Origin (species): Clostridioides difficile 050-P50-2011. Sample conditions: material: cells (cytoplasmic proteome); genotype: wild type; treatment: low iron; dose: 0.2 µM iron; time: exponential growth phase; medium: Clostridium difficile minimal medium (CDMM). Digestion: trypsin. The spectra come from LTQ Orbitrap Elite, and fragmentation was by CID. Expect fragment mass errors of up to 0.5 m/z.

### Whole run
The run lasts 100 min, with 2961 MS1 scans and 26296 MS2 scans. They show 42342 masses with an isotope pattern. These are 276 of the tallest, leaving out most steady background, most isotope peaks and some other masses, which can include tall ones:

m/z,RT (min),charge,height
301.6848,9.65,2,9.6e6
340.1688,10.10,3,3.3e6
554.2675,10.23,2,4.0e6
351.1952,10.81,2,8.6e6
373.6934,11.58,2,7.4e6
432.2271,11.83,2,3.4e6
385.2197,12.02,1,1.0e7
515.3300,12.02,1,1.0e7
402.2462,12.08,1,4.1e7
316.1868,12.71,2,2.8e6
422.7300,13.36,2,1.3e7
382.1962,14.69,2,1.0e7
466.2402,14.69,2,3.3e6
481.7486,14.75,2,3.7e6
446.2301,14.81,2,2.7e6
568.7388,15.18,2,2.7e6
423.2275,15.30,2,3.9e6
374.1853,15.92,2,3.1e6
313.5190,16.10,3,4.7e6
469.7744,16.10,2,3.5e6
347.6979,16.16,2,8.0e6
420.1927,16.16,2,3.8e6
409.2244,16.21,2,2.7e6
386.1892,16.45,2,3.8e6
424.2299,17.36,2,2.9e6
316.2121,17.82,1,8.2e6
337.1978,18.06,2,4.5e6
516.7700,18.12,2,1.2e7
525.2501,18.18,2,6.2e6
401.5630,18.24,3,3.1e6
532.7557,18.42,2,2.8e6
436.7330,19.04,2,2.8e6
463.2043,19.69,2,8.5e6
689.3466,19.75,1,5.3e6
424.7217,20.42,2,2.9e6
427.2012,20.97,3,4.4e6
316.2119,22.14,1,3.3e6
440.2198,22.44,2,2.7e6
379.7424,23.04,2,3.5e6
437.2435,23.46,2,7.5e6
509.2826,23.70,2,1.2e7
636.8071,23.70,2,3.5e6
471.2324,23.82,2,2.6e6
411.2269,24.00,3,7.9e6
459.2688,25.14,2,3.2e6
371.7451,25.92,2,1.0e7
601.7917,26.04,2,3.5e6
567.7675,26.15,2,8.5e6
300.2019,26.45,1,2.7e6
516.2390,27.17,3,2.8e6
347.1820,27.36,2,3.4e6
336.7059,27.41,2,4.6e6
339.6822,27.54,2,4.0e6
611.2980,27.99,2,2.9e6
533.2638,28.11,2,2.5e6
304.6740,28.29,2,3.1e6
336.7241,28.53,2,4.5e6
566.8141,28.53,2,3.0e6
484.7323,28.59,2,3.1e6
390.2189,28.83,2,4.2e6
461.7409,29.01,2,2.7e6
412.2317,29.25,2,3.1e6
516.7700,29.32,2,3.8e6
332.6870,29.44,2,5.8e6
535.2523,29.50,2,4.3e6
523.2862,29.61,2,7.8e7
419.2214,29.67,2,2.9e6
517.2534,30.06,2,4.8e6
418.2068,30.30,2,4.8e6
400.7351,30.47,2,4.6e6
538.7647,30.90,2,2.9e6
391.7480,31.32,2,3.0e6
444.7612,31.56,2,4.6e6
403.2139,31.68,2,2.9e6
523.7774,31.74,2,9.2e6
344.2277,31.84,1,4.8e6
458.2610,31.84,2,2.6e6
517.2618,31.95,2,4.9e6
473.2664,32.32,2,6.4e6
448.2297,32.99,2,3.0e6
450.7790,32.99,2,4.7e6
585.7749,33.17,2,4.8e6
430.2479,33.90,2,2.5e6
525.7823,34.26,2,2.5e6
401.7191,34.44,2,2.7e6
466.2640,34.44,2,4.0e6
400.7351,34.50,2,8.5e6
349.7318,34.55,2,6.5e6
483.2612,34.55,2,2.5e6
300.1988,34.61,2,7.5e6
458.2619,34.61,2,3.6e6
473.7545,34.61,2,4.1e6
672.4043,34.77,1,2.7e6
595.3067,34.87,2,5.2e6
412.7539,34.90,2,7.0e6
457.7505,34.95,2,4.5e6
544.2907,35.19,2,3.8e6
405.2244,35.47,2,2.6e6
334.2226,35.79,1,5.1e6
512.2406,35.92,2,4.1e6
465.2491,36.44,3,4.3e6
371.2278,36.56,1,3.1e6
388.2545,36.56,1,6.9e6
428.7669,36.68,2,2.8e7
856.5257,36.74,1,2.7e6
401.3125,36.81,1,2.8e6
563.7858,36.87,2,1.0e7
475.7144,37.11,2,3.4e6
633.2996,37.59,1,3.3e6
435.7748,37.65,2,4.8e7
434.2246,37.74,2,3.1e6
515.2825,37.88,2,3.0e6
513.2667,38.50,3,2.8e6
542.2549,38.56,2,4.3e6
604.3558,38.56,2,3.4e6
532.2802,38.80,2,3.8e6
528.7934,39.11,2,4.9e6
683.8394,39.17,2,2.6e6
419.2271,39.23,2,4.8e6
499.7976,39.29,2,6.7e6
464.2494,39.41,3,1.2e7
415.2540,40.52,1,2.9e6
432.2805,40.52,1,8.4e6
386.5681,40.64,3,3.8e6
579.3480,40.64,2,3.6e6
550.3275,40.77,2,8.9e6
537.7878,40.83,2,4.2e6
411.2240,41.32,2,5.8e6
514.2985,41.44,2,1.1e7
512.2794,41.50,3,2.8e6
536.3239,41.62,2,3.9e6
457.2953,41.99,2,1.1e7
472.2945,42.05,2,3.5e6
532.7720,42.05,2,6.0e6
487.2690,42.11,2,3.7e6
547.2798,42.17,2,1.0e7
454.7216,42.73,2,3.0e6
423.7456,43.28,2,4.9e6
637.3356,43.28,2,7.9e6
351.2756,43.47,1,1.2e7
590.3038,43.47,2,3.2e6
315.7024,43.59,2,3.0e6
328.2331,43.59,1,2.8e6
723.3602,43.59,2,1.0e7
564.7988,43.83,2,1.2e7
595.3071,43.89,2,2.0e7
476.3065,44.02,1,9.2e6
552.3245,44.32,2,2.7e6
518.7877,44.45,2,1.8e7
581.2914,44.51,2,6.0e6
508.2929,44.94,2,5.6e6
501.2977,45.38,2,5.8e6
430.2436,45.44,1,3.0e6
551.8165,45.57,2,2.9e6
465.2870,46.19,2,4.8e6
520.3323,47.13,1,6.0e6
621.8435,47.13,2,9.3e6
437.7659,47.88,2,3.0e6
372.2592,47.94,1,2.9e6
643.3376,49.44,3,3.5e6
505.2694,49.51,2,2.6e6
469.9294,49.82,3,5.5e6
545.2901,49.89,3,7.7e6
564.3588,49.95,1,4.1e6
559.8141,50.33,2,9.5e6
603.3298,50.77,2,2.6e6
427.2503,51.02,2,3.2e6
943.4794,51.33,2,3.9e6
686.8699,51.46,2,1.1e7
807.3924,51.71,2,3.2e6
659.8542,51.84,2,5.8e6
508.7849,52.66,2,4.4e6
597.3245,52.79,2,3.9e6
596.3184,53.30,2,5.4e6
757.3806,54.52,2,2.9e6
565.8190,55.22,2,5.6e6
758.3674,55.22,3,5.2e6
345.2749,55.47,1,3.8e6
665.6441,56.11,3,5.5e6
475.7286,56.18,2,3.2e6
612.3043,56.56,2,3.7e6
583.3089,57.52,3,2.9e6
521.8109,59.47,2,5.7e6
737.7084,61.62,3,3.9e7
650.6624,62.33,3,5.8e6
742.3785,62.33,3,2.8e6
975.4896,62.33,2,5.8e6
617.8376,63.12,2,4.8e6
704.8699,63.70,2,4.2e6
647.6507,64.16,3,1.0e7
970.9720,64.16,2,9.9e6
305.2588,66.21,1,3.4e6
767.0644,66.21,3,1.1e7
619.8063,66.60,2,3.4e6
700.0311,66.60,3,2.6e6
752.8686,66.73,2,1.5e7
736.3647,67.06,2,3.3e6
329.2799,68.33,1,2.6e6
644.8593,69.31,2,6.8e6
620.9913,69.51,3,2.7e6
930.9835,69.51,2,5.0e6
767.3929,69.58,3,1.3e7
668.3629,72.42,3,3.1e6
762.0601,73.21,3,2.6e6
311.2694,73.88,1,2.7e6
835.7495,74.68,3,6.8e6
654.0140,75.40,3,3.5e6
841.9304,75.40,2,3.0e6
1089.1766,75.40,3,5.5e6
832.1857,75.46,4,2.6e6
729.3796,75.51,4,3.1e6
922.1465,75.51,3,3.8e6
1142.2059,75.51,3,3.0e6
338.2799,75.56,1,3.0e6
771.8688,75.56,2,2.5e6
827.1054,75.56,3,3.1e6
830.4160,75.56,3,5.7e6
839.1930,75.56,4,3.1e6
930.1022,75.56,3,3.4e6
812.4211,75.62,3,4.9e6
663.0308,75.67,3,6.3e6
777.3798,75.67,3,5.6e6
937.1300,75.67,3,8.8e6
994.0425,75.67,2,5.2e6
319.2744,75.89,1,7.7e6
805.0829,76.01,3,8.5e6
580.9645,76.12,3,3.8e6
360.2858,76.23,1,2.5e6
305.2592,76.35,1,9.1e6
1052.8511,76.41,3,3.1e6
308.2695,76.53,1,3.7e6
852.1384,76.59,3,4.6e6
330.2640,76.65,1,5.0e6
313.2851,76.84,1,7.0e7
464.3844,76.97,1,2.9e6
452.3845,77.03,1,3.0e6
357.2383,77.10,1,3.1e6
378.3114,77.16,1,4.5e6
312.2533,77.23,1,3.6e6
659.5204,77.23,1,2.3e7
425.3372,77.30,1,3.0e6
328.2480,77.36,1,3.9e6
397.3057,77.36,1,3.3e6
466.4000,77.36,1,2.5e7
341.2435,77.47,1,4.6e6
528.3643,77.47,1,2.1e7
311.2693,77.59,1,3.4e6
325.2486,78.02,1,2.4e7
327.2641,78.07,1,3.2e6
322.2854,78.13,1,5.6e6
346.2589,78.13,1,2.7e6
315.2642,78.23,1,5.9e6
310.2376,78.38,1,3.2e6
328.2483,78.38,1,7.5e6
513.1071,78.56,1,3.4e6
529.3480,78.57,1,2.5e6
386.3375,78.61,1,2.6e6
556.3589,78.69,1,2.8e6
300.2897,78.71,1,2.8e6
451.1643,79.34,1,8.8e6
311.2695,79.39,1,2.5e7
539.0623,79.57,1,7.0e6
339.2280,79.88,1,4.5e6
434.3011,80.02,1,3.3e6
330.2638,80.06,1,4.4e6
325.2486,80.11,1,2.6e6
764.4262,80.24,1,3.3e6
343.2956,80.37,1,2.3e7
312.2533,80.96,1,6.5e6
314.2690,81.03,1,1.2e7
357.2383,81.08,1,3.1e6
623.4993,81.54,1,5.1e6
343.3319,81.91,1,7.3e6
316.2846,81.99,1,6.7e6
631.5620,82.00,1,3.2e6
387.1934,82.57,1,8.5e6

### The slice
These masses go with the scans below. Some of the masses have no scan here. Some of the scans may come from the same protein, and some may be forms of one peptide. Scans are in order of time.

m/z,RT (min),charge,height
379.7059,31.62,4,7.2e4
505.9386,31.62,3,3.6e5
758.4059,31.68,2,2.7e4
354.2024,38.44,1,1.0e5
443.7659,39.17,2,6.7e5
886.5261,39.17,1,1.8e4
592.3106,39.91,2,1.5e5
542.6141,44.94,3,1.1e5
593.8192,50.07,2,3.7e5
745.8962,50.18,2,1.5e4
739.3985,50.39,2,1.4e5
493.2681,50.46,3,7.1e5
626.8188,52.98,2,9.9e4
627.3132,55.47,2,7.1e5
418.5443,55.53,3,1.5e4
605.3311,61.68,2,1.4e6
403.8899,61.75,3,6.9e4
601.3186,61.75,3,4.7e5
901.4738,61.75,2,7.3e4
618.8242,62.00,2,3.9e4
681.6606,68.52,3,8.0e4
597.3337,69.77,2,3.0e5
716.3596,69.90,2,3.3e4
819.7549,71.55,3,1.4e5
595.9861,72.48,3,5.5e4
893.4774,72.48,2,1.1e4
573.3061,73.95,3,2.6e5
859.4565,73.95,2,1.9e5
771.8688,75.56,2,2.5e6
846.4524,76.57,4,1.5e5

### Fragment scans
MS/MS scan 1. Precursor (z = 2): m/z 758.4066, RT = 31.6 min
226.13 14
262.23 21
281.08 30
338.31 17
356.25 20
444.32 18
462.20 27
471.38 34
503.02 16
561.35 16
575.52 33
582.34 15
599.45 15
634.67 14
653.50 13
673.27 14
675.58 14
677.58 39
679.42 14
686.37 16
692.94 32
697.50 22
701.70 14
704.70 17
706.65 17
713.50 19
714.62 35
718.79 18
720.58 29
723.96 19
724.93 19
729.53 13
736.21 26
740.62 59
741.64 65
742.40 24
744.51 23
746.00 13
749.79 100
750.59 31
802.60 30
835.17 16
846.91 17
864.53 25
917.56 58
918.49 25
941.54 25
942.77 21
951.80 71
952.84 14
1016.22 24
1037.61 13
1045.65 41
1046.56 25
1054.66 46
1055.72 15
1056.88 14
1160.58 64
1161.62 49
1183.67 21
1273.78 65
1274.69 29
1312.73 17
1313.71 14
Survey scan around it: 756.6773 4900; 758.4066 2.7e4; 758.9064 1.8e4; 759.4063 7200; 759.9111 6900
Hits:
1) NKLDKDNIIEEGK (prob. 99%)
Peak labels:
226.13	b2-NH3
338.31	b3-H2O
356.25	b3
444.32	y4-H2O
462.20	y4
471.38	b4
575.52	y5
582.34	b5-NH3
599.45	b5
697.50	b6-NH3
701.70	y12(2+)
714.62	b6
749.79	precursor-H2O(2+)
802.60	y7
917.56	y8
918.49	y8 13C
941.54	b8
1037.61	b9-NH3
1045.65	y9
1046.56	y9 13C
1054.66	b9
1055.72	b9 13C
1160.58	y10
1161.62	y10 13C
1183.67	b10
1273.78	y11
1274.69	y11 13C
1312.73	b11
1313.71	b11 13C

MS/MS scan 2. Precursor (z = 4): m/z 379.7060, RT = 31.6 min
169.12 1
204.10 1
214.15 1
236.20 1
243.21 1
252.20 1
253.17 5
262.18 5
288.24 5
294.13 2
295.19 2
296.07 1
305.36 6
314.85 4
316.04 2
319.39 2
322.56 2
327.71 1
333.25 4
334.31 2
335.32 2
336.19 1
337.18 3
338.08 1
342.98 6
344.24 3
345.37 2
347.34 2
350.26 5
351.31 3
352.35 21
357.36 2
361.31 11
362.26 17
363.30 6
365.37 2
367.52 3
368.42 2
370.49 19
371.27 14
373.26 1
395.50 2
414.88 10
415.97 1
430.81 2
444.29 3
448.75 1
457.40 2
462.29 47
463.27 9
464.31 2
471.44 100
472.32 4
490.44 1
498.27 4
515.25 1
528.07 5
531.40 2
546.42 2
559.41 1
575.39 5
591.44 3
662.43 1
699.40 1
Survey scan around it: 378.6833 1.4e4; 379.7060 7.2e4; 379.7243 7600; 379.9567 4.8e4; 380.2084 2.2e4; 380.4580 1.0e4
Hits:
1) NKLDKDNIIEEGK (prob. 99%)
Peak labels:
333.25	y3
352.35	b9(3+)
414.88	b7(2+)
444.29	y4-H2O
462.29	y4
463.27	y4 13C
471.44	b8(2+) or b4
528.07	b9(2+)
575.39	y5

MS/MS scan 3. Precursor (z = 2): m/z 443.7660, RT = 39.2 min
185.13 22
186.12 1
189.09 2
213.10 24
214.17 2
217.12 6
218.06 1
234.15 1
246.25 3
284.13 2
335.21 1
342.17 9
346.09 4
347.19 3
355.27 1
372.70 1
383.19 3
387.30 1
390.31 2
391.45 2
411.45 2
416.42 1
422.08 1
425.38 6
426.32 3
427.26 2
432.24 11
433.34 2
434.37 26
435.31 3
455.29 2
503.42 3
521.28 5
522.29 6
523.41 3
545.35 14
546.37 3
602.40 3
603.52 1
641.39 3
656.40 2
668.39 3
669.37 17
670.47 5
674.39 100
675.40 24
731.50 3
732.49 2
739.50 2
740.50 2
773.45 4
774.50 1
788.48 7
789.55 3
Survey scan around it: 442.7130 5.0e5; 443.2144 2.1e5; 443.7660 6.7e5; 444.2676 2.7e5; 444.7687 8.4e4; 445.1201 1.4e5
Hits:
1) LVEIGEVK (prob. 99%)
Peak labels:
185.13	a2
213.10	b2
246.25	y2
342.17	b3
432.24	y4
433.34	y4 13C
455.29	b4
545.35	y5
546.37	y5 13C
641.39	b6
656.40	y6-H2O
674.39	y6
675.40	y6 13C
773.45	y7
774.50	y7 13C

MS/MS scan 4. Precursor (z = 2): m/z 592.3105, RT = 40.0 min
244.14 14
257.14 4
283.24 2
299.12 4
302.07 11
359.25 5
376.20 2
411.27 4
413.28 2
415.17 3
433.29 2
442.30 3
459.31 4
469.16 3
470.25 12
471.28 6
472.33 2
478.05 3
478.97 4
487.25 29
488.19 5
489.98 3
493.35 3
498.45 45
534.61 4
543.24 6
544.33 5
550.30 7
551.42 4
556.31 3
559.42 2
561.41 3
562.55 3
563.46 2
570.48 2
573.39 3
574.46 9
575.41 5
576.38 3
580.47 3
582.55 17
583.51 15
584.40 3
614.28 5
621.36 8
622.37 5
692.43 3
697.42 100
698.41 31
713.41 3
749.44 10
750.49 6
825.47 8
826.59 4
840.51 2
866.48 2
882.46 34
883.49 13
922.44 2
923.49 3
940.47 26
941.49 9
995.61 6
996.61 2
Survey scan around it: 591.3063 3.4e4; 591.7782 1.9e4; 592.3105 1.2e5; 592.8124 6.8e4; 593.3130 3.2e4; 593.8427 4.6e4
Hits:
1) GMIGQPEGGIPK (prob. 98%)
Peak labels:
244.14	y2
302.07	b3
359.25	b4
413.28	y8(2+)
459.31	a5
469.16	b5-H2O
470.25	b5-NH3
471.28	y5
487.25	b5
488.19	b5 13C
498.45	y10(2+)
556.31	a6
697.42	y7
698.41	y7 13C
713.41	b7
825.47	y8
826.59	y8 13C
882.46	y9
883.49	y9 13C
922.44	b10-H2O
923.49	b10-NH3
940.47	b10
941.49	b10 13C
995.61	y10
996.61	y10 13C

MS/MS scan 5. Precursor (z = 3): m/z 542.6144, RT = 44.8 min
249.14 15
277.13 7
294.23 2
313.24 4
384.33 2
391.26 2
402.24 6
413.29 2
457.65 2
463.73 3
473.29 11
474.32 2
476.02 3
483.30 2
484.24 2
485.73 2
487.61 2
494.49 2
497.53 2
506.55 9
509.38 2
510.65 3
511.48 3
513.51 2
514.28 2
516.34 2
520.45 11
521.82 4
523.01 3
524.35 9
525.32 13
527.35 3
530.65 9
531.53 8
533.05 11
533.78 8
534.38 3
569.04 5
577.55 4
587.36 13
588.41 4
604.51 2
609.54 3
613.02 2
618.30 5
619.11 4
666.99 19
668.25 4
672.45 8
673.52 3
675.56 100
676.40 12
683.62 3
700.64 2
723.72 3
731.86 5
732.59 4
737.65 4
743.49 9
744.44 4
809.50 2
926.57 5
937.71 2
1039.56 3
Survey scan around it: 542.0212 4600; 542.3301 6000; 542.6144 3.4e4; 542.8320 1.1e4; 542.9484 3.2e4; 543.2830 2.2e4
Hits:
1) YLNEKYDINANIR (prob. 99%)
Peak labels:
249.14	a2
277.13	b2
391.26	b3
402.24	y3
463.73	b7(2+)
473.29	y4
474.32	y4 13C
520.45	b8(2+)
587.36	y5
588.41	y5 13C
618.30	y10(2+)
675.56	y11(2+)
731.86	y12(2+)
926.57	b7
1039.56	b8

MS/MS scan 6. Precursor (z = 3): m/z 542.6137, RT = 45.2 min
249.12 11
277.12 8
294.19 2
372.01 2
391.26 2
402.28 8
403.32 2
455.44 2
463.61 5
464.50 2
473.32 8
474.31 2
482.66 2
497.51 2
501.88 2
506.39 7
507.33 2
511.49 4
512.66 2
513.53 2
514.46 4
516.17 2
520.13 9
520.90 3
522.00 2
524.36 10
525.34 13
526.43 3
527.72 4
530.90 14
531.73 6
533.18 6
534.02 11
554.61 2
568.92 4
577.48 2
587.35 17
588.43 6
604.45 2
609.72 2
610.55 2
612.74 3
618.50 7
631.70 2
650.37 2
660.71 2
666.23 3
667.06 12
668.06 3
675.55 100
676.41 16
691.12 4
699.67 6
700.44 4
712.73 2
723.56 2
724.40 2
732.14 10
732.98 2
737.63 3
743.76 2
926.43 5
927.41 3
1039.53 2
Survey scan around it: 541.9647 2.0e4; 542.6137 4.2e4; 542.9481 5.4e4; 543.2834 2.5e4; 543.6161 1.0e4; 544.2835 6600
Same precursor as scan 5 and at about the same time. Shared peaks include scan 5's b7, b8, y3, y4, y5, y10(2+), y11(2+) and y12(2+).
Hits:
1) YLNEKYDINANIR (prob. 99%)
Peak labels:
249.12	a2
277.12	b2
294.19	y5(2+)
402.28	y3
403.32	y3 13C
473.32	y4
474.31	y4 13C
520.13	b8(2+) or b4
577.48	b9(2+)
587.35	y5
588.43	y5 13C
618.50	y10(2+)
675.55	y11(2+)
732.14	y12(2+)
926.43	b7
927.41	b7 13C
1039.53	b8

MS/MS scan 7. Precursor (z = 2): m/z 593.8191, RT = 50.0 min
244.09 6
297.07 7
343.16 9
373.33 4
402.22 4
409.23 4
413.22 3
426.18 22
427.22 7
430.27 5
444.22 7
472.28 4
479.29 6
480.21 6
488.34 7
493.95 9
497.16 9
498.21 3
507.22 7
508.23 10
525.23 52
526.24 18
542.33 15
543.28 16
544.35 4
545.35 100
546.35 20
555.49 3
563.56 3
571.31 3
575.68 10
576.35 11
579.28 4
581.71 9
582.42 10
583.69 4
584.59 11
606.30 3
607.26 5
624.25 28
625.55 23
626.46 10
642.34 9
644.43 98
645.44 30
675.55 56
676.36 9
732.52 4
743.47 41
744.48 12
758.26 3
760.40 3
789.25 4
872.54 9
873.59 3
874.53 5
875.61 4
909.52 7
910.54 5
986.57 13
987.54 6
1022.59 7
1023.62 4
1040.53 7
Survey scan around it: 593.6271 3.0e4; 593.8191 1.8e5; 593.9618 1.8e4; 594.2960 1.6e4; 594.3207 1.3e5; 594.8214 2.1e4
Hits:
1) EANEVVGDIIK (prob. 99%)
Peak labels:
297.07	b3-H2O
373.33	y3
426.18	b4-H2O
444.22	b4
488.34	y4
493.95	y9(2+)
525.23	b5-H2O
543.28	b5
544.35	b5 13C
545.35	y5
546.35	y5 13C
624.25	b6-H2O
642.34	b6
644.43	y6
645.44	y6 13C
743.47	y7
744.48	y7 13C
872.54	y8
873.59	y8 13C
909.52	b9-H2O
986.57	y9
987.54	y9 13C
1022.59	b10-H2O

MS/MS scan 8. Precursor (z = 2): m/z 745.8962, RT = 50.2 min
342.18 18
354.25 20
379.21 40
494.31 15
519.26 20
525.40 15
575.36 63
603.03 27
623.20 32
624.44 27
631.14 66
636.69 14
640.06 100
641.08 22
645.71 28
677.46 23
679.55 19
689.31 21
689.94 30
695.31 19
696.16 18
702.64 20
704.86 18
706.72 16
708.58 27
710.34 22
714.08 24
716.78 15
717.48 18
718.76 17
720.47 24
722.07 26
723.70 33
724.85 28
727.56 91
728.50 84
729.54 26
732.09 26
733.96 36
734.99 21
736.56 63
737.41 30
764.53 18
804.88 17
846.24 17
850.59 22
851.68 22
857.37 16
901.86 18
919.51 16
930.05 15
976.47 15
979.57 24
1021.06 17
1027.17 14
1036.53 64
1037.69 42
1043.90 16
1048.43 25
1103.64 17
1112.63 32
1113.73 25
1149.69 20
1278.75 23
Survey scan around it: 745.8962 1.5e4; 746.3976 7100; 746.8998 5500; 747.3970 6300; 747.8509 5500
Relative to scan 3, this peptide measures about 604.26 Da heavier. Recurring here: scan 3's b3. Shifted by that mass: scan 3's y4 to 1036.53 (y9 here), y5 to 1149.69 (y10 here), y6 to 1278.75 (y11 here).
Hits:
1) LVEIGEVKEN[+0.9840]GFR (prob. 99%)
Peak labels:
342.18	b3
379.21	y3
494.31	y4 or b5-H2O
575.36	y10(2+)
623.20	y5
640.06	y11(2+)
736.56	precursor-H2O(2+)
850.59	y7 or b8-H2O
979.57	y8 or b9-H2O
1036.53	y9
1037.69	y9 13C
1112.63	b10
1113.73	b10 13C
1149.69	y10
1278.75	y11

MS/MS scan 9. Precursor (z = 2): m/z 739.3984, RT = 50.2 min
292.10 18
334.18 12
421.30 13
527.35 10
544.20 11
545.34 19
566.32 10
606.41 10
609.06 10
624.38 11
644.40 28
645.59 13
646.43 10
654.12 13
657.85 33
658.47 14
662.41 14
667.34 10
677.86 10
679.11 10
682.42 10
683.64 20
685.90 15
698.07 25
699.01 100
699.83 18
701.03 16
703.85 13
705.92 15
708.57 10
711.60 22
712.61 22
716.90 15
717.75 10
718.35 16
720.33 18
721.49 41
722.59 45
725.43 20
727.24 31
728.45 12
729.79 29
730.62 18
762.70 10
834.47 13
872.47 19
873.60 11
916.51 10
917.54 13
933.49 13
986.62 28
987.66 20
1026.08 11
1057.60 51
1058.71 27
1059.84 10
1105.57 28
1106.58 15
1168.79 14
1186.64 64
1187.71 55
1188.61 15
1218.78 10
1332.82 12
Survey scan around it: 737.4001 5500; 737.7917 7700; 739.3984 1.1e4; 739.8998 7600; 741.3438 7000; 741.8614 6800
Compared with scan 7, the neutral mass is about 291.16 Da heavier. Shared peaks include that scan's y5, y6, y8 and y9. Moved by the same mass: that scan's b5 to 834.47 (b7 here), b6 to 933.49 (b8 here).
Hits:
1) YKEANEVVGDIIK (prob. 99%)
Peak labels:
292.10	b2
421.30	b3
527.35	y5-H2O
545.34	y5
606.41	b5
644.40	y6
645.59	y6 13C
657.85	y12(2+)
718.35	b6-NH3
725.43	y7-H2O
834.47	b7
872.47	y8
873.60	y8 13C
916.51	b8-NH3
933.49	b8
986.62	y9
987.66	y9 13C
1057.60	y10
1058.71	y10 13C
1105.57	b10
1106.58	b10 13C
1186.64	y11
1187.71	y11 13C

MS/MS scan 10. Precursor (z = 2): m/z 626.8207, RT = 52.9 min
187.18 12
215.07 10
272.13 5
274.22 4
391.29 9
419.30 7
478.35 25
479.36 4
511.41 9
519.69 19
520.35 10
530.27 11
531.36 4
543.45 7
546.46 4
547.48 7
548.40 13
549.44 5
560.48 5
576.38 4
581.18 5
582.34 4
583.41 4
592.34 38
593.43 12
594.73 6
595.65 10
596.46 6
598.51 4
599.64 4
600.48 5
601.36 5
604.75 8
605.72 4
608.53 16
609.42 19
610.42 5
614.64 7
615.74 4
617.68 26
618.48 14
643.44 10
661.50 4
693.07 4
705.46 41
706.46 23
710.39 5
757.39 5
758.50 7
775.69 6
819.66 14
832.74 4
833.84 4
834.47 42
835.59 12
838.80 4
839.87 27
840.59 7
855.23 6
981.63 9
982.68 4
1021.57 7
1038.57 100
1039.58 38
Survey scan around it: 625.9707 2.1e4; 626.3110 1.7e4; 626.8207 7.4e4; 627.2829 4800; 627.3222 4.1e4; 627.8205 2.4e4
Hits:
1) TIGFELNGM[+15.9949]VR (prob. 99%)
Peak labels:
187.18	a2
215.07	b2
272.13	b3
274.22	y2
391.29	a4
419.30	b4
478.35	y4
479.36	y4 13C
519.69	y9(2+)
530.27	b5-H2O
531.36	b5-H2O 13C
548.40	b5
549.44	b5 13C
576.38	y10(2+)
592.34	y5
593.43	y5 13C
643.44	b6-H2O
661.50	b6
705.46	y6
706.46	y6 13C
757.39	b7-H2O
758.50	b7-NH3
834.47	y7
835.59	y7 13C
981.63	y8
982.68	y8 13C
1021.57	y9-NH3
1038.57	y9
1039.58	y9 13C

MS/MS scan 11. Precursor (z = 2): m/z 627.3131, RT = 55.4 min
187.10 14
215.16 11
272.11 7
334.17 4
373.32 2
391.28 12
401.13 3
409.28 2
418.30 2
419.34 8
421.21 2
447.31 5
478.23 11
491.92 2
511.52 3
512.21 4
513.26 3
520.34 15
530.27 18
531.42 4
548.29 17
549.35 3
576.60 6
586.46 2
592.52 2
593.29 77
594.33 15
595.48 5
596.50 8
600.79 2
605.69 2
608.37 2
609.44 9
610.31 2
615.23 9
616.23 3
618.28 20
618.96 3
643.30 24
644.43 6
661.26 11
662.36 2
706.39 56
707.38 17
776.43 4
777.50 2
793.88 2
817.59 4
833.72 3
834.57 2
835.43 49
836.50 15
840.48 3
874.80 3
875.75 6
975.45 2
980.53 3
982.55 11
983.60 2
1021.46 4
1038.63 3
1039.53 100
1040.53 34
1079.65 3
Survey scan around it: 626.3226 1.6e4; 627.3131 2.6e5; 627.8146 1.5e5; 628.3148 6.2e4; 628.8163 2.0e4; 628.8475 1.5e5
Relative to scan 10, the neutral mass is about 0.98 Da heavier. The peaks in common include scan 10's b2, b3, b4, b5, b6 and y4.
Hits:
1) TIGFELN[+0.9840]GM[+15.9949]VR (prob. 99%)
Peak labels:
187.10	a2
215.16	b2
272.11	b3
391.28	a4
418.30	y7(2+)
419.34	b4
421.21	y3
478.23	y4
520.34	y9(2+) or a5
530.27	b5-H2O
531.42	b5-H2O 13C
548.29	b5
549.35	b5 13C
593.29	y5
594.33	y5 13C
618.28	precursor-H2O(2+)
643.30	b6-H2O
644.43	b6-H2O 13C
661.26	b6
662.36	b6 13C
706.39	y6
707.38	y6 13C
776.43	b7
777.50	b7 13C
835.43	y7
836.50	y7 13C
980.53	b9
982.55	y8
983.60	y8 13C
1021.46	y9-H2O
1039.53	y9
1040.53	y9 13C
1079.65	b10

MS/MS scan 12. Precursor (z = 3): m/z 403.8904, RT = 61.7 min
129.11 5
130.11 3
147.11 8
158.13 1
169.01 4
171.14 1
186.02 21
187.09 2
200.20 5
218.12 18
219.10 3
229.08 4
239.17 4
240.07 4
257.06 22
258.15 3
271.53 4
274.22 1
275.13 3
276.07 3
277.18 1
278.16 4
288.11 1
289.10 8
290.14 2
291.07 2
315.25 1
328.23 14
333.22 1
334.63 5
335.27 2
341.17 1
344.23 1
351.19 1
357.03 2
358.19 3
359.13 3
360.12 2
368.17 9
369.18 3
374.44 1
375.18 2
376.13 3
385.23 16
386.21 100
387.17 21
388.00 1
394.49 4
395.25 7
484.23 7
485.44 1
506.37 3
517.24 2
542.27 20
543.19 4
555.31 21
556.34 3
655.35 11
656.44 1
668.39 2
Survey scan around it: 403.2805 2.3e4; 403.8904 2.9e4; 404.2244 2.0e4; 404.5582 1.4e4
Hits:
1) VVGDLAIFM[+15.9949]TK (prob. 99%)
Peak labels:
129.11	y1-H2O
147.11	y1
278.16	b6(2+)
328.23	y5(2+)
395.25	y3
484.23	b5
506.37	y9(2+)
542.27	y4
543.19	y4 13C
555.31	b6
556.34	b6 13C
655.35	y5
656.44	y5 13C

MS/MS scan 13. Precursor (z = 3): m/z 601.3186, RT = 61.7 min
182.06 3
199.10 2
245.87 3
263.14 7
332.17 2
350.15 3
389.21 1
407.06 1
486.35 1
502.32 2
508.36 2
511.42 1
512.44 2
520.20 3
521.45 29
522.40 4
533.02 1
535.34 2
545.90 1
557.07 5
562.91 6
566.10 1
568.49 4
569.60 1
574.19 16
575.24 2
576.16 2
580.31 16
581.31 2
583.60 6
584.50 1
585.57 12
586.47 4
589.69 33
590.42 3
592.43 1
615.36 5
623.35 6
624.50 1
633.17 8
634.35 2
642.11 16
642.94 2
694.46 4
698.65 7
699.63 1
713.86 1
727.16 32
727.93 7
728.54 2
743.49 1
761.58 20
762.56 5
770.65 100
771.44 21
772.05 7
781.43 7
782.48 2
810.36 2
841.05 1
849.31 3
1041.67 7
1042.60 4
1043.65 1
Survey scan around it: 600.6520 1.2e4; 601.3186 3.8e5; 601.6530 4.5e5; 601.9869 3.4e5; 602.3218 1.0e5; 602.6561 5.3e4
Hits:
1) DM[+15.9949]SGLLKPYSAYTLVK (prob. 99%)
Peak labels:
263.14	b2
350.15	b3
520.20	b5
521.45	y9(2+)
585.57	y10(2+)
590.42	b11(2+)
615.36	b6-H2O
623.35	y5
624.50	y5 13C
642.11	y11(2+)
694.46	y6
698.65	y12(2+)
727.16	y13(2+)
761.58	b7 or y14-H2O(2+)
770.65	y14(2+)
781.43	y7
782.48	y7 13C
1041.67	y9
1042.60	y9 13C

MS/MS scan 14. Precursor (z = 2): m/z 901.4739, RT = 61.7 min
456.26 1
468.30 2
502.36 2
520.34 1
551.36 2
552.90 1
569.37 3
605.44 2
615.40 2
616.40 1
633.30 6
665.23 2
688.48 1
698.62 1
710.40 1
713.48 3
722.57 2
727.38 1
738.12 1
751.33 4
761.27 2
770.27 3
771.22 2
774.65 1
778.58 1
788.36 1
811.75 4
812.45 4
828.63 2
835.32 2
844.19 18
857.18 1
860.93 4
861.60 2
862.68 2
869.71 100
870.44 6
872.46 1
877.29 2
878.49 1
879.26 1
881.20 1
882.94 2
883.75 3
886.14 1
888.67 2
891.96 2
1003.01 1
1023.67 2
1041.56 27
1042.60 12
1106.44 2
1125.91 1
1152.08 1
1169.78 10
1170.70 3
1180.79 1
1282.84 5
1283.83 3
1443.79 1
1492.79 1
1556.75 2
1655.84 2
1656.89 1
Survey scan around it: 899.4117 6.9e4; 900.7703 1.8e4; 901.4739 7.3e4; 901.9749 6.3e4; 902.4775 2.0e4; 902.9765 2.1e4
Hits:
1) DM[+15.9949]SGLLKPYSAYTLVK (prob. 99%)
Peak labels:
633.30	b6
761.27	b7
844.19	y15(2+)
1041.56	y9
1042.60	y9 13C
1169.78	y10
1170.70	y10 13C
1282.84	y11
1283.83	y11 13C
1556.75	b14
1655.84	b15
1656.89	b15 13C

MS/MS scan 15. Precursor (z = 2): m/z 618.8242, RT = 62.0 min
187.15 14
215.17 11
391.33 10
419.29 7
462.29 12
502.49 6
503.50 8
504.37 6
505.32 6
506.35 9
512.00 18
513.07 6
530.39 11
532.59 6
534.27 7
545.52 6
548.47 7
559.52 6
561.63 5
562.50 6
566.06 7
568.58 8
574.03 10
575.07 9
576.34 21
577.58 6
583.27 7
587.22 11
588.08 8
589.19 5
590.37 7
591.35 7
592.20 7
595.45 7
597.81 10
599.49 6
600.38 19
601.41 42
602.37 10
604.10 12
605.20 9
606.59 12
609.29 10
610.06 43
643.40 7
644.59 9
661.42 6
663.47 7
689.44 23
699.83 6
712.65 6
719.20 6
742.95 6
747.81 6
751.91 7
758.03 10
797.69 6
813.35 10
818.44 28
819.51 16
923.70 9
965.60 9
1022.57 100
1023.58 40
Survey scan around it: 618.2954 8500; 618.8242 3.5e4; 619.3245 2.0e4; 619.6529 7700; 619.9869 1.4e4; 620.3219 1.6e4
Compared with scan 10, the neutral mass is about 15.99 Da lighter. Recurring here: scan 10's b2, b4 and b6. Shifted by that mass: that scan's y4 to 462.29, y5 to 576.34, y6 to 689.44, y7 to 818.44, y8 to 965.60.
Hits:
1) TIGFELNGMVR (prob. 99%)
Peak labels:
187.15	a2
215.17	b2
391.33	a4
419.29	b4
462.29	y4
512.00	y9(2+)
530.39	b5-H2O
568.58	y10(2+)
576.34	y5
610.06	precursor-H2O(2+)
643.40	b6-H2O
661.42	b6
689.44	y6
818.44	y7
819.51	y7 13C
965.60	y8
1022.57	y9
1023.58	y9 13C

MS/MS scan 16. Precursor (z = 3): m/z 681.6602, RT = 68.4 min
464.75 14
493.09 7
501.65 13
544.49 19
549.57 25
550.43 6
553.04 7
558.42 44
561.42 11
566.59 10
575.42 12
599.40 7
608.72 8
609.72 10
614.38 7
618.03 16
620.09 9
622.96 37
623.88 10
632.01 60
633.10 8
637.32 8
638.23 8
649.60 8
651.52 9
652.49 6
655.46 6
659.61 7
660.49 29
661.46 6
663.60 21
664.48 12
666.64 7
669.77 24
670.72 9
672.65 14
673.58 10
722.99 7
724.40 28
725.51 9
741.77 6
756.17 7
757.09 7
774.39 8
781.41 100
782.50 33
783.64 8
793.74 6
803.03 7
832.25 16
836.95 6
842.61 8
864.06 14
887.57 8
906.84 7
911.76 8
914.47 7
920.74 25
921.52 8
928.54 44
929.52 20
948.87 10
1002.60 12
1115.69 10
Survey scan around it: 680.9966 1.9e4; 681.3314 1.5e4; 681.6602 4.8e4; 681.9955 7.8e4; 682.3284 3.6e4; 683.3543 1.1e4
Hits:
1) NTERDTGIDLFGYDELGK (prob. 99%)
Peak labels:
549.57	b10-H2O(2+)
558.42	b10(2+)
561.42	y5
599.40	b5-NH3
622.96	b11-H2O(2+)
632.01	b11(2+)
651.52	b12-H2O(2+)
660.49	b12(2+)
724.40	y6
725.51	y6 13C
774.39	b7
781.41	y7
782.50	y7 13C
864.06	b15(2+)
887.57	b8
914.47	y16(2+)
920.74	b16(2+)
928.54	y8
929.52	y8 13C
1002.60	b9
1115.69	b10

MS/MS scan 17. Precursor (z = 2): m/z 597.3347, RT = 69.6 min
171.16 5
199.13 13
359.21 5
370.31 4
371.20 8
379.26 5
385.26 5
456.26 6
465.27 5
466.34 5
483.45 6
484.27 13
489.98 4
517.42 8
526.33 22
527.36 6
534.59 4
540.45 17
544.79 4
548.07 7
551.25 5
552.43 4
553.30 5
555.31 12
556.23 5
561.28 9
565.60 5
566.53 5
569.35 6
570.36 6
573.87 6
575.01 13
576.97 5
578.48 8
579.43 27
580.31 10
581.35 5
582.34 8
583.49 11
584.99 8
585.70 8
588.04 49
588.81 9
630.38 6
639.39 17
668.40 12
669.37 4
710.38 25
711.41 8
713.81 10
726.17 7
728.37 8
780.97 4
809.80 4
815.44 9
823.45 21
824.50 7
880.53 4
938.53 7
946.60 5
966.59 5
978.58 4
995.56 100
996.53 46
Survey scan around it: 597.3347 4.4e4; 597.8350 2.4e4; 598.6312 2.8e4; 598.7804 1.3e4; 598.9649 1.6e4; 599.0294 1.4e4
Relative to scan 12, this peptide measures about 15.99 Da lighter. Recurring here: that scan's b5 and b6. Moved by the same mass: that scan's y3 to 379.26, y4 to 526.33, y5 to 639.39.
Hits:
1) VVGDLAIFMTK (prob. 99%)
Peak labels:
171.16	a2
199.13	b2
371.20	b4
379.26	y3
456.26	a5
484.27	b5
526.33	y4
555.31	b6
556.23	b6 13C
588.04	precursor-H2O(2+)
639.39	y5
668.40	b7
669.37	b7 13C
710.38	y6
711.41	y6 13C
815.44	b8
823.45	y7
824.50	y7 13C
938.53	y8
946.60	b9
978.58	y9-NH3
995.56	y9
996.53	y9 13C

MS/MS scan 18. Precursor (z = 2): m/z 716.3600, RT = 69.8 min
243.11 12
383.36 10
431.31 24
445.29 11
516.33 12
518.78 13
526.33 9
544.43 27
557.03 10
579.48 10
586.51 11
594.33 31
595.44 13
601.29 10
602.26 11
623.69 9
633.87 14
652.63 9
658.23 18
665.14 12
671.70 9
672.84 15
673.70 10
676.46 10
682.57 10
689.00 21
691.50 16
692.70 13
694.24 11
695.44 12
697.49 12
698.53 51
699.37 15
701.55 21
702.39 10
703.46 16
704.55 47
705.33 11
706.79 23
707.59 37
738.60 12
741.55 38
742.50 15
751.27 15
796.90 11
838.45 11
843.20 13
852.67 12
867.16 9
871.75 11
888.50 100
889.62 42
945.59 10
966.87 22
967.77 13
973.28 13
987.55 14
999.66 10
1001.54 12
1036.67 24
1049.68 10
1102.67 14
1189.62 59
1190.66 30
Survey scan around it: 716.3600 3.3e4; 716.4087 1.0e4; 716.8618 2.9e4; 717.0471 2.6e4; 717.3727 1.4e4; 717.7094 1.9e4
Hits:
1) LESDVFFYGLNK (prob. 99%)
Peak labels:
243.11	b2
431.31	y4
445.29	b4
516.33	a5
526.33	b5-H2O
544.43	b5
594.33	y5
595.44	y5 13C
691.50	b6
707.59	precursor-H2O(2+)
741.55	y6
742.50	y6 13C
838.45	b7
888.50	y7
889.62	y7 13C
987.55	y8
1001.54	b8
1102.67	y9
1189.62	y10
1190.66	y10 13C

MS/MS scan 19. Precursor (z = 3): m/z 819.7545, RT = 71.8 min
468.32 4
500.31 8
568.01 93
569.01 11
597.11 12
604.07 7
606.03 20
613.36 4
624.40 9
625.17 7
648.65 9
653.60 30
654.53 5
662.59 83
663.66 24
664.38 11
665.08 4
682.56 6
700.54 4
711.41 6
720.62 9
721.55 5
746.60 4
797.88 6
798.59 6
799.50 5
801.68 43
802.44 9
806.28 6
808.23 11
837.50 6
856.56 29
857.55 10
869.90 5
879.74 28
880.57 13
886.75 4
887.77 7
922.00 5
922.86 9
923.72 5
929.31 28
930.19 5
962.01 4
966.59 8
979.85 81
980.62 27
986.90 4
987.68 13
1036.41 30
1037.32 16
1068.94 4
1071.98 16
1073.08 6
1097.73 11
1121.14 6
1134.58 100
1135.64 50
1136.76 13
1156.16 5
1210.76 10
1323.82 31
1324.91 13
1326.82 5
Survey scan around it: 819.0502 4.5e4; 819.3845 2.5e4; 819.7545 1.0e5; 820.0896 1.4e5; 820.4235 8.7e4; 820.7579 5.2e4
Hits:
1) GEEAITVRPGSLLPAEDFDEIAK (prob. 99%)
Peak labels:
500.31	b5
568.01	y10(2+)
597.11	b12-H2O(2+)
606.03	b12(2+)
624.40	y11(2+)
653.60	b13-H2O(2+) or y18(3+)
662.59	b13(2+)
700.54	b7
746.60	b15(2+)
801.68	y15(2+)
837.50	y7
856.56	b8
857.55	b8 13C
879.74	y16(2+)
929.31	y17(2+)
966.59	y8
979.85	y18(2+)
1036.41	y19(2+)
1071.98	y20(2+)
1097.73	b11
1134.58	y10
1135.64	y10 13C
1156.16	b22(2+)
1210.76	b12
1323.82	b13
1324.91	b13 13C

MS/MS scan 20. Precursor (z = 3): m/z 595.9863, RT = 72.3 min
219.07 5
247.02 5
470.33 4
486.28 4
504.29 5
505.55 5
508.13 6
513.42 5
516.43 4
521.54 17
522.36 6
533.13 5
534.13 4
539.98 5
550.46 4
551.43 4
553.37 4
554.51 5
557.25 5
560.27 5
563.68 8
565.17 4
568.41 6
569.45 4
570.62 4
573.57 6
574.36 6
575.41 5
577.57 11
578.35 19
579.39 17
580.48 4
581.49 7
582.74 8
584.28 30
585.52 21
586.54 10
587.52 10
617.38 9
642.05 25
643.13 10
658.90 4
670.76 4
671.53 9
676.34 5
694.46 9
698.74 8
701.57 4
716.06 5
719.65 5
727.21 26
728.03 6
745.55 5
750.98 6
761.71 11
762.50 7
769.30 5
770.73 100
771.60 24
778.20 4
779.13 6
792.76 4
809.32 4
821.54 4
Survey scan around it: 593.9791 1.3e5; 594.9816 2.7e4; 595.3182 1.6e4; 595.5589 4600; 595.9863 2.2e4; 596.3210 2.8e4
Against scan 13, the neutral mass is about 16.00 Da lighter. Shared peaks include that scan's y6, y9(2+), y11(2+), y13(2+) and y14(2+). Shifted by that mass, divided by the ion's charge: that scan's b2 to 247.02, b5 to 504.29, b11(2+) to 582.74.
Hits:
1) DMSGLLKPYSAYTLVK (prob. 99%)
Peak labels:
219.07	a2
247.02	b2
504.29	b5
521.54	y9(2+)
582.74	b11(2+)
617.38	b6
642.05	y11(2+)
694.46	y6
727.21	y13(2+)
770.73	y14(2+)

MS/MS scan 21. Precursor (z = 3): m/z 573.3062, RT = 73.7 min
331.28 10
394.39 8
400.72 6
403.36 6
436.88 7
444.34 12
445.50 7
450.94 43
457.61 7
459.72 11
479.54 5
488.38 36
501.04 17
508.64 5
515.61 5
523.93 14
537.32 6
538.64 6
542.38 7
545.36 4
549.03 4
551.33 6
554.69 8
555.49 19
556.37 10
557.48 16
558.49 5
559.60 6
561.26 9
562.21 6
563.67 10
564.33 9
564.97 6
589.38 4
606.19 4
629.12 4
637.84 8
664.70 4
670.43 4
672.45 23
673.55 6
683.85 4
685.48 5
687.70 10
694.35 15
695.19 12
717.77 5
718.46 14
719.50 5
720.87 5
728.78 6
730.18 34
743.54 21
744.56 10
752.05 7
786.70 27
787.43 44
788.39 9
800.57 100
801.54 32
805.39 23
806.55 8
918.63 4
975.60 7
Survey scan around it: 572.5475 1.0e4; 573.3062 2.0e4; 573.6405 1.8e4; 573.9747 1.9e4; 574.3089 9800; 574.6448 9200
Hits:
1) M[+15.9949]AQELESLGADIIAIK (prob. 99%)
Peak labels:
331.28	y3
444.34	y4
450.94	b8-H2O(2+)
459.72	b8(2+)
488.38	b9(2+)
501.04	y10(2+)
523.93	b10(2+)
557.48	y5
558.49	y5 13C
589.38	b5
637.84	b12(2+)
672.45	y6
673.55	y6 13C
694.35	b13(2+)
718.46	b6
719.50	b6 13C
730.18	b14(2+)
743.54	y7
744.56	y7 13C
786.70	b15(2+)
787.43	b7-H2O
800.57	y8
801.54	y8 13C
805.39	b7
806.55	b7 13C
975.60	b9

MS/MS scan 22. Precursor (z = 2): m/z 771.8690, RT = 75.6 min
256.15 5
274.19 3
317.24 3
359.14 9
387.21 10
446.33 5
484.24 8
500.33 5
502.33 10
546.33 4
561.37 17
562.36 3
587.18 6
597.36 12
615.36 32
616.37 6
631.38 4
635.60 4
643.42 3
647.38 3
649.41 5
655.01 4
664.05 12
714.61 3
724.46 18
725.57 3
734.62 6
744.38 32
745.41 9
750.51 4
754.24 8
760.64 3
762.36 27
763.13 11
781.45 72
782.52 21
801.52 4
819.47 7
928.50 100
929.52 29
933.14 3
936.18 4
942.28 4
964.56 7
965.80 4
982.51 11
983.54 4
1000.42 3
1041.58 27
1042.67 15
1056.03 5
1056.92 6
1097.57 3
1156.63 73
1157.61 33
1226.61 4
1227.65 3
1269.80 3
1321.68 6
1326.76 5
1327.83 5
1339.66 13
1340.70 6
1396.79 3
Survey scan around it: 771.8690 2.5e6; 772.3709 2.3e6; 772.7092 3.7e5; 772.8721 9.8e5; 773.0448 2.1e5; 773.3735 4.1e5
Relative to scan 16, the neutral mass is about 500.24 Da lighter. Recurring here: that scan's y5, y6, y7 and y8. Shifted by that mass, divided by the ion's charge: that scan's b7 to 274.19 (b3 here), b8 to 387.21 (b4 here), b9 to 502.33 (b5 here), b10 to 615.36 (b6 here), y16(2+) to 664.05 (y12(2+) here).
Hits:
1) DTGIDLFGYDELGK (prob. 99%)
Peak labels:
256.15	b3-H2O
274.19	b3
317.24	y3
359.14	a4
387.21	b4
446.33	y4
484.24	b5-H2O
502.33	b5
561.37	y5
562.36	y5 13C
597.36	b6-H2O
615.36	b6
616.37	b6 13C
664.05	y12(2+)
714.61	y13(2+)
724.46	y6
725.57	y6 13C
744.38	b7-H2O
745.41	b7-H2O 13C
762.36	b7
781.45	y7
782.52	y7 13C
801.52	b8-H2O
819.47	b8
928.50	y8
929.52	y8 13C
964.56	b9-H2O
982.51	b9
983.54	b9 13C
1041.58	y9
1042.67	y9 13C
1097.57	b10
1156.63	y10
1157.61	y10 13C
1226.61	b11
1227.65	b11 13C
1269.80	y11
1321.68	b12-H2O
1326.76	y12
1327.83	y12 13C
1339.66	b12
1340.70	b12 13C
1396.79	b13

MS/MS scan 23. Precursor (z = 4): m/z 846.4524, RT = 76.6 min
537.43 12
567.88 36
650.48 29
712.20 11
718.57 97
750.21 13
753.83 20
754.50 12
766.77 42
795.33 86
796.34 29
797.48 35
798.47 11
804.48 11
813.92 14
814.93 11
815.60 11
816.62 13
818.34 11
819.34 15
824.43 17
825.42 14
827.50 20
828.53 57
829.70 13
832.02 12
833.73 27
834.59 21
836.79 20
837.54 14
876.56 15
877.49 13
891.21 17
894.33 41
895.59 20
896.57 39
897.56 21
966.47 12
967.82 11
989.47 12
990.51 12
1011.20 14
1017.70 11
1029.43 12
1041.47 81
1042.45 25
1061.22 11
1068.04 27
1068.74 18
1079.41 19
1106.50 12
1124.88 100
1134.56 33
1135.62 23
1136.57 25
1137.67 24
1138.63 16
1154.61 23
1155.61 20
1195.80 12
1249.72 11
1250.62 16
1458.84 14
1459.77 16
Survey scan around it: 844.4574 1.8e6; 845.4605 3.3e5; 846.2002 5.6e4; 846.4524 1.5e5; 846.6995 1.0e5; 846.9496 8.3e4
Hits:
1) DLQEVVLKGEEAITVRPGSLLPAEDFDEIAK via the M+1 peak (prob. 90%)
Peak labels:
567.88	y10(2+)
797.48	b7
798.47	b7 13C
819.34	y7-H2O
891.21	b16(2+)
966.47	y8
1068.04	b20(2+)
1124.88	b21(2+)
1134.56	y10
1135.62	y10 13C
1136.57	y21(2+)

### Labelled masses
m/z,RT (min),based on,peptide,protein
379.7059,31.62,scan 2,NKLDKDNIIEEGK,pycA
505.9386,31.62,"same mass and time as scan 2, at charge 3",NKLDKDNIIEEGK,pycA
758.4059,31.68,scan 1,NKLDKDNIIEEGK,pycA
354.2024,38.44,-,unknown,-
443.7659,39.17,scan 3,LVEIGEVK,pycA
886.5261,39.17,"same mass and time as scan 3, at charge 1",LVEIGEVK,pycA
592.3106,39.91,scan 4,GMIGQPEGGIPK,pycA
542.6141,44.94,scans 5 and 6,YLNEKYDINANIR,pycA
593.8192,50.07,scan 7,EANEVVGDIIK,pycA
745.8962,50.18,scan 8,LVEIGEVKEN[+0.9840]GFR,pycA
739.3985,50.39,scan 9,YKEANEVVGDIIK,pycA
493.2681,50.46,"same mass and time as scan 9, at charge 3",YKEANEVVGDIIK,pycA
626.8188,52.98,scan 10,TIGFELNGM[+15.9949]VR,pycA
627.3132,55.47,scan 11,TIGFELN[+0.9840]GM[+15.9949]VR,pycA
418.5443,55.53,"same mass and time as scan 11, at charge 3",TIGFELN[+0.9840]GM[+15.9949]VR,pycA
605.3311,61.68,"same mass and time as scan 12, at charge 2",VVGDLAIFM[+15.9949]TK,pycA
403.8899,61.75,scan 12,VVGDLAIFM[+15.9949]TK,pycA
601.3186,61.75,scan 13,DM[+15.9949]SGLLKPYSAYTLVK,pycA
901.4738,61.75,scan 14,DM[+15.9949]SGLLKPYSAYTLVK,pycA
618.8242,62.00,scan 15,TIGFELNGMVR,pycA
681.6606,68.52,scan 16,NTERDTGIDLFGYDELGK,pycA
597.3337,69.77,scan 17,VVGDLAIFMTK,pycA
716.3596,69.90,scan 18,LESDVFFYGLNK,pycA
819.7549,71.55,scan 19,GEEAITVRPGSLLPAEDFDEIAK,pycA
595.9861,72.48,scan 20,DMSGLLKPYSAYTLVK,pycA
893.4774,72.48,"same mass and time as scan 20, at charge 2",DMSGLLKPYSAYTLVK,pycA
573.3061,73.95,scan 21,M[+15.9949]AQELESLGADIIAIK,pycA
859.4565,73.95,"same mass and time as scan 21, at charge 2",M[+15.9949]AQELESLGADIIAIK,pycA
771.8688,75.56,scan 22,DTGIDLFGYDELGK,pycA
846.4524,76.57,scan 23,DLQEVVLKGEEAITVRPGSLLPAEDFDEIAK via the M+1 peak,pycA

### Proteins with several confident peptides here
- Scans 1, 2, 3, 4, 5, 6, 7, 8, 9, 10, 11, 12, 13, 14, 15, 16, 17, 18, 19, 20, 21, 22 and 23: 16 peptides of Pyruvate carboxylase (pycA, Q18CA4). These scans cover residues 694-725, 786-803, 859-871, 878-901, 915-970, 998-1009 and 1027-1050 of its 1143 residues.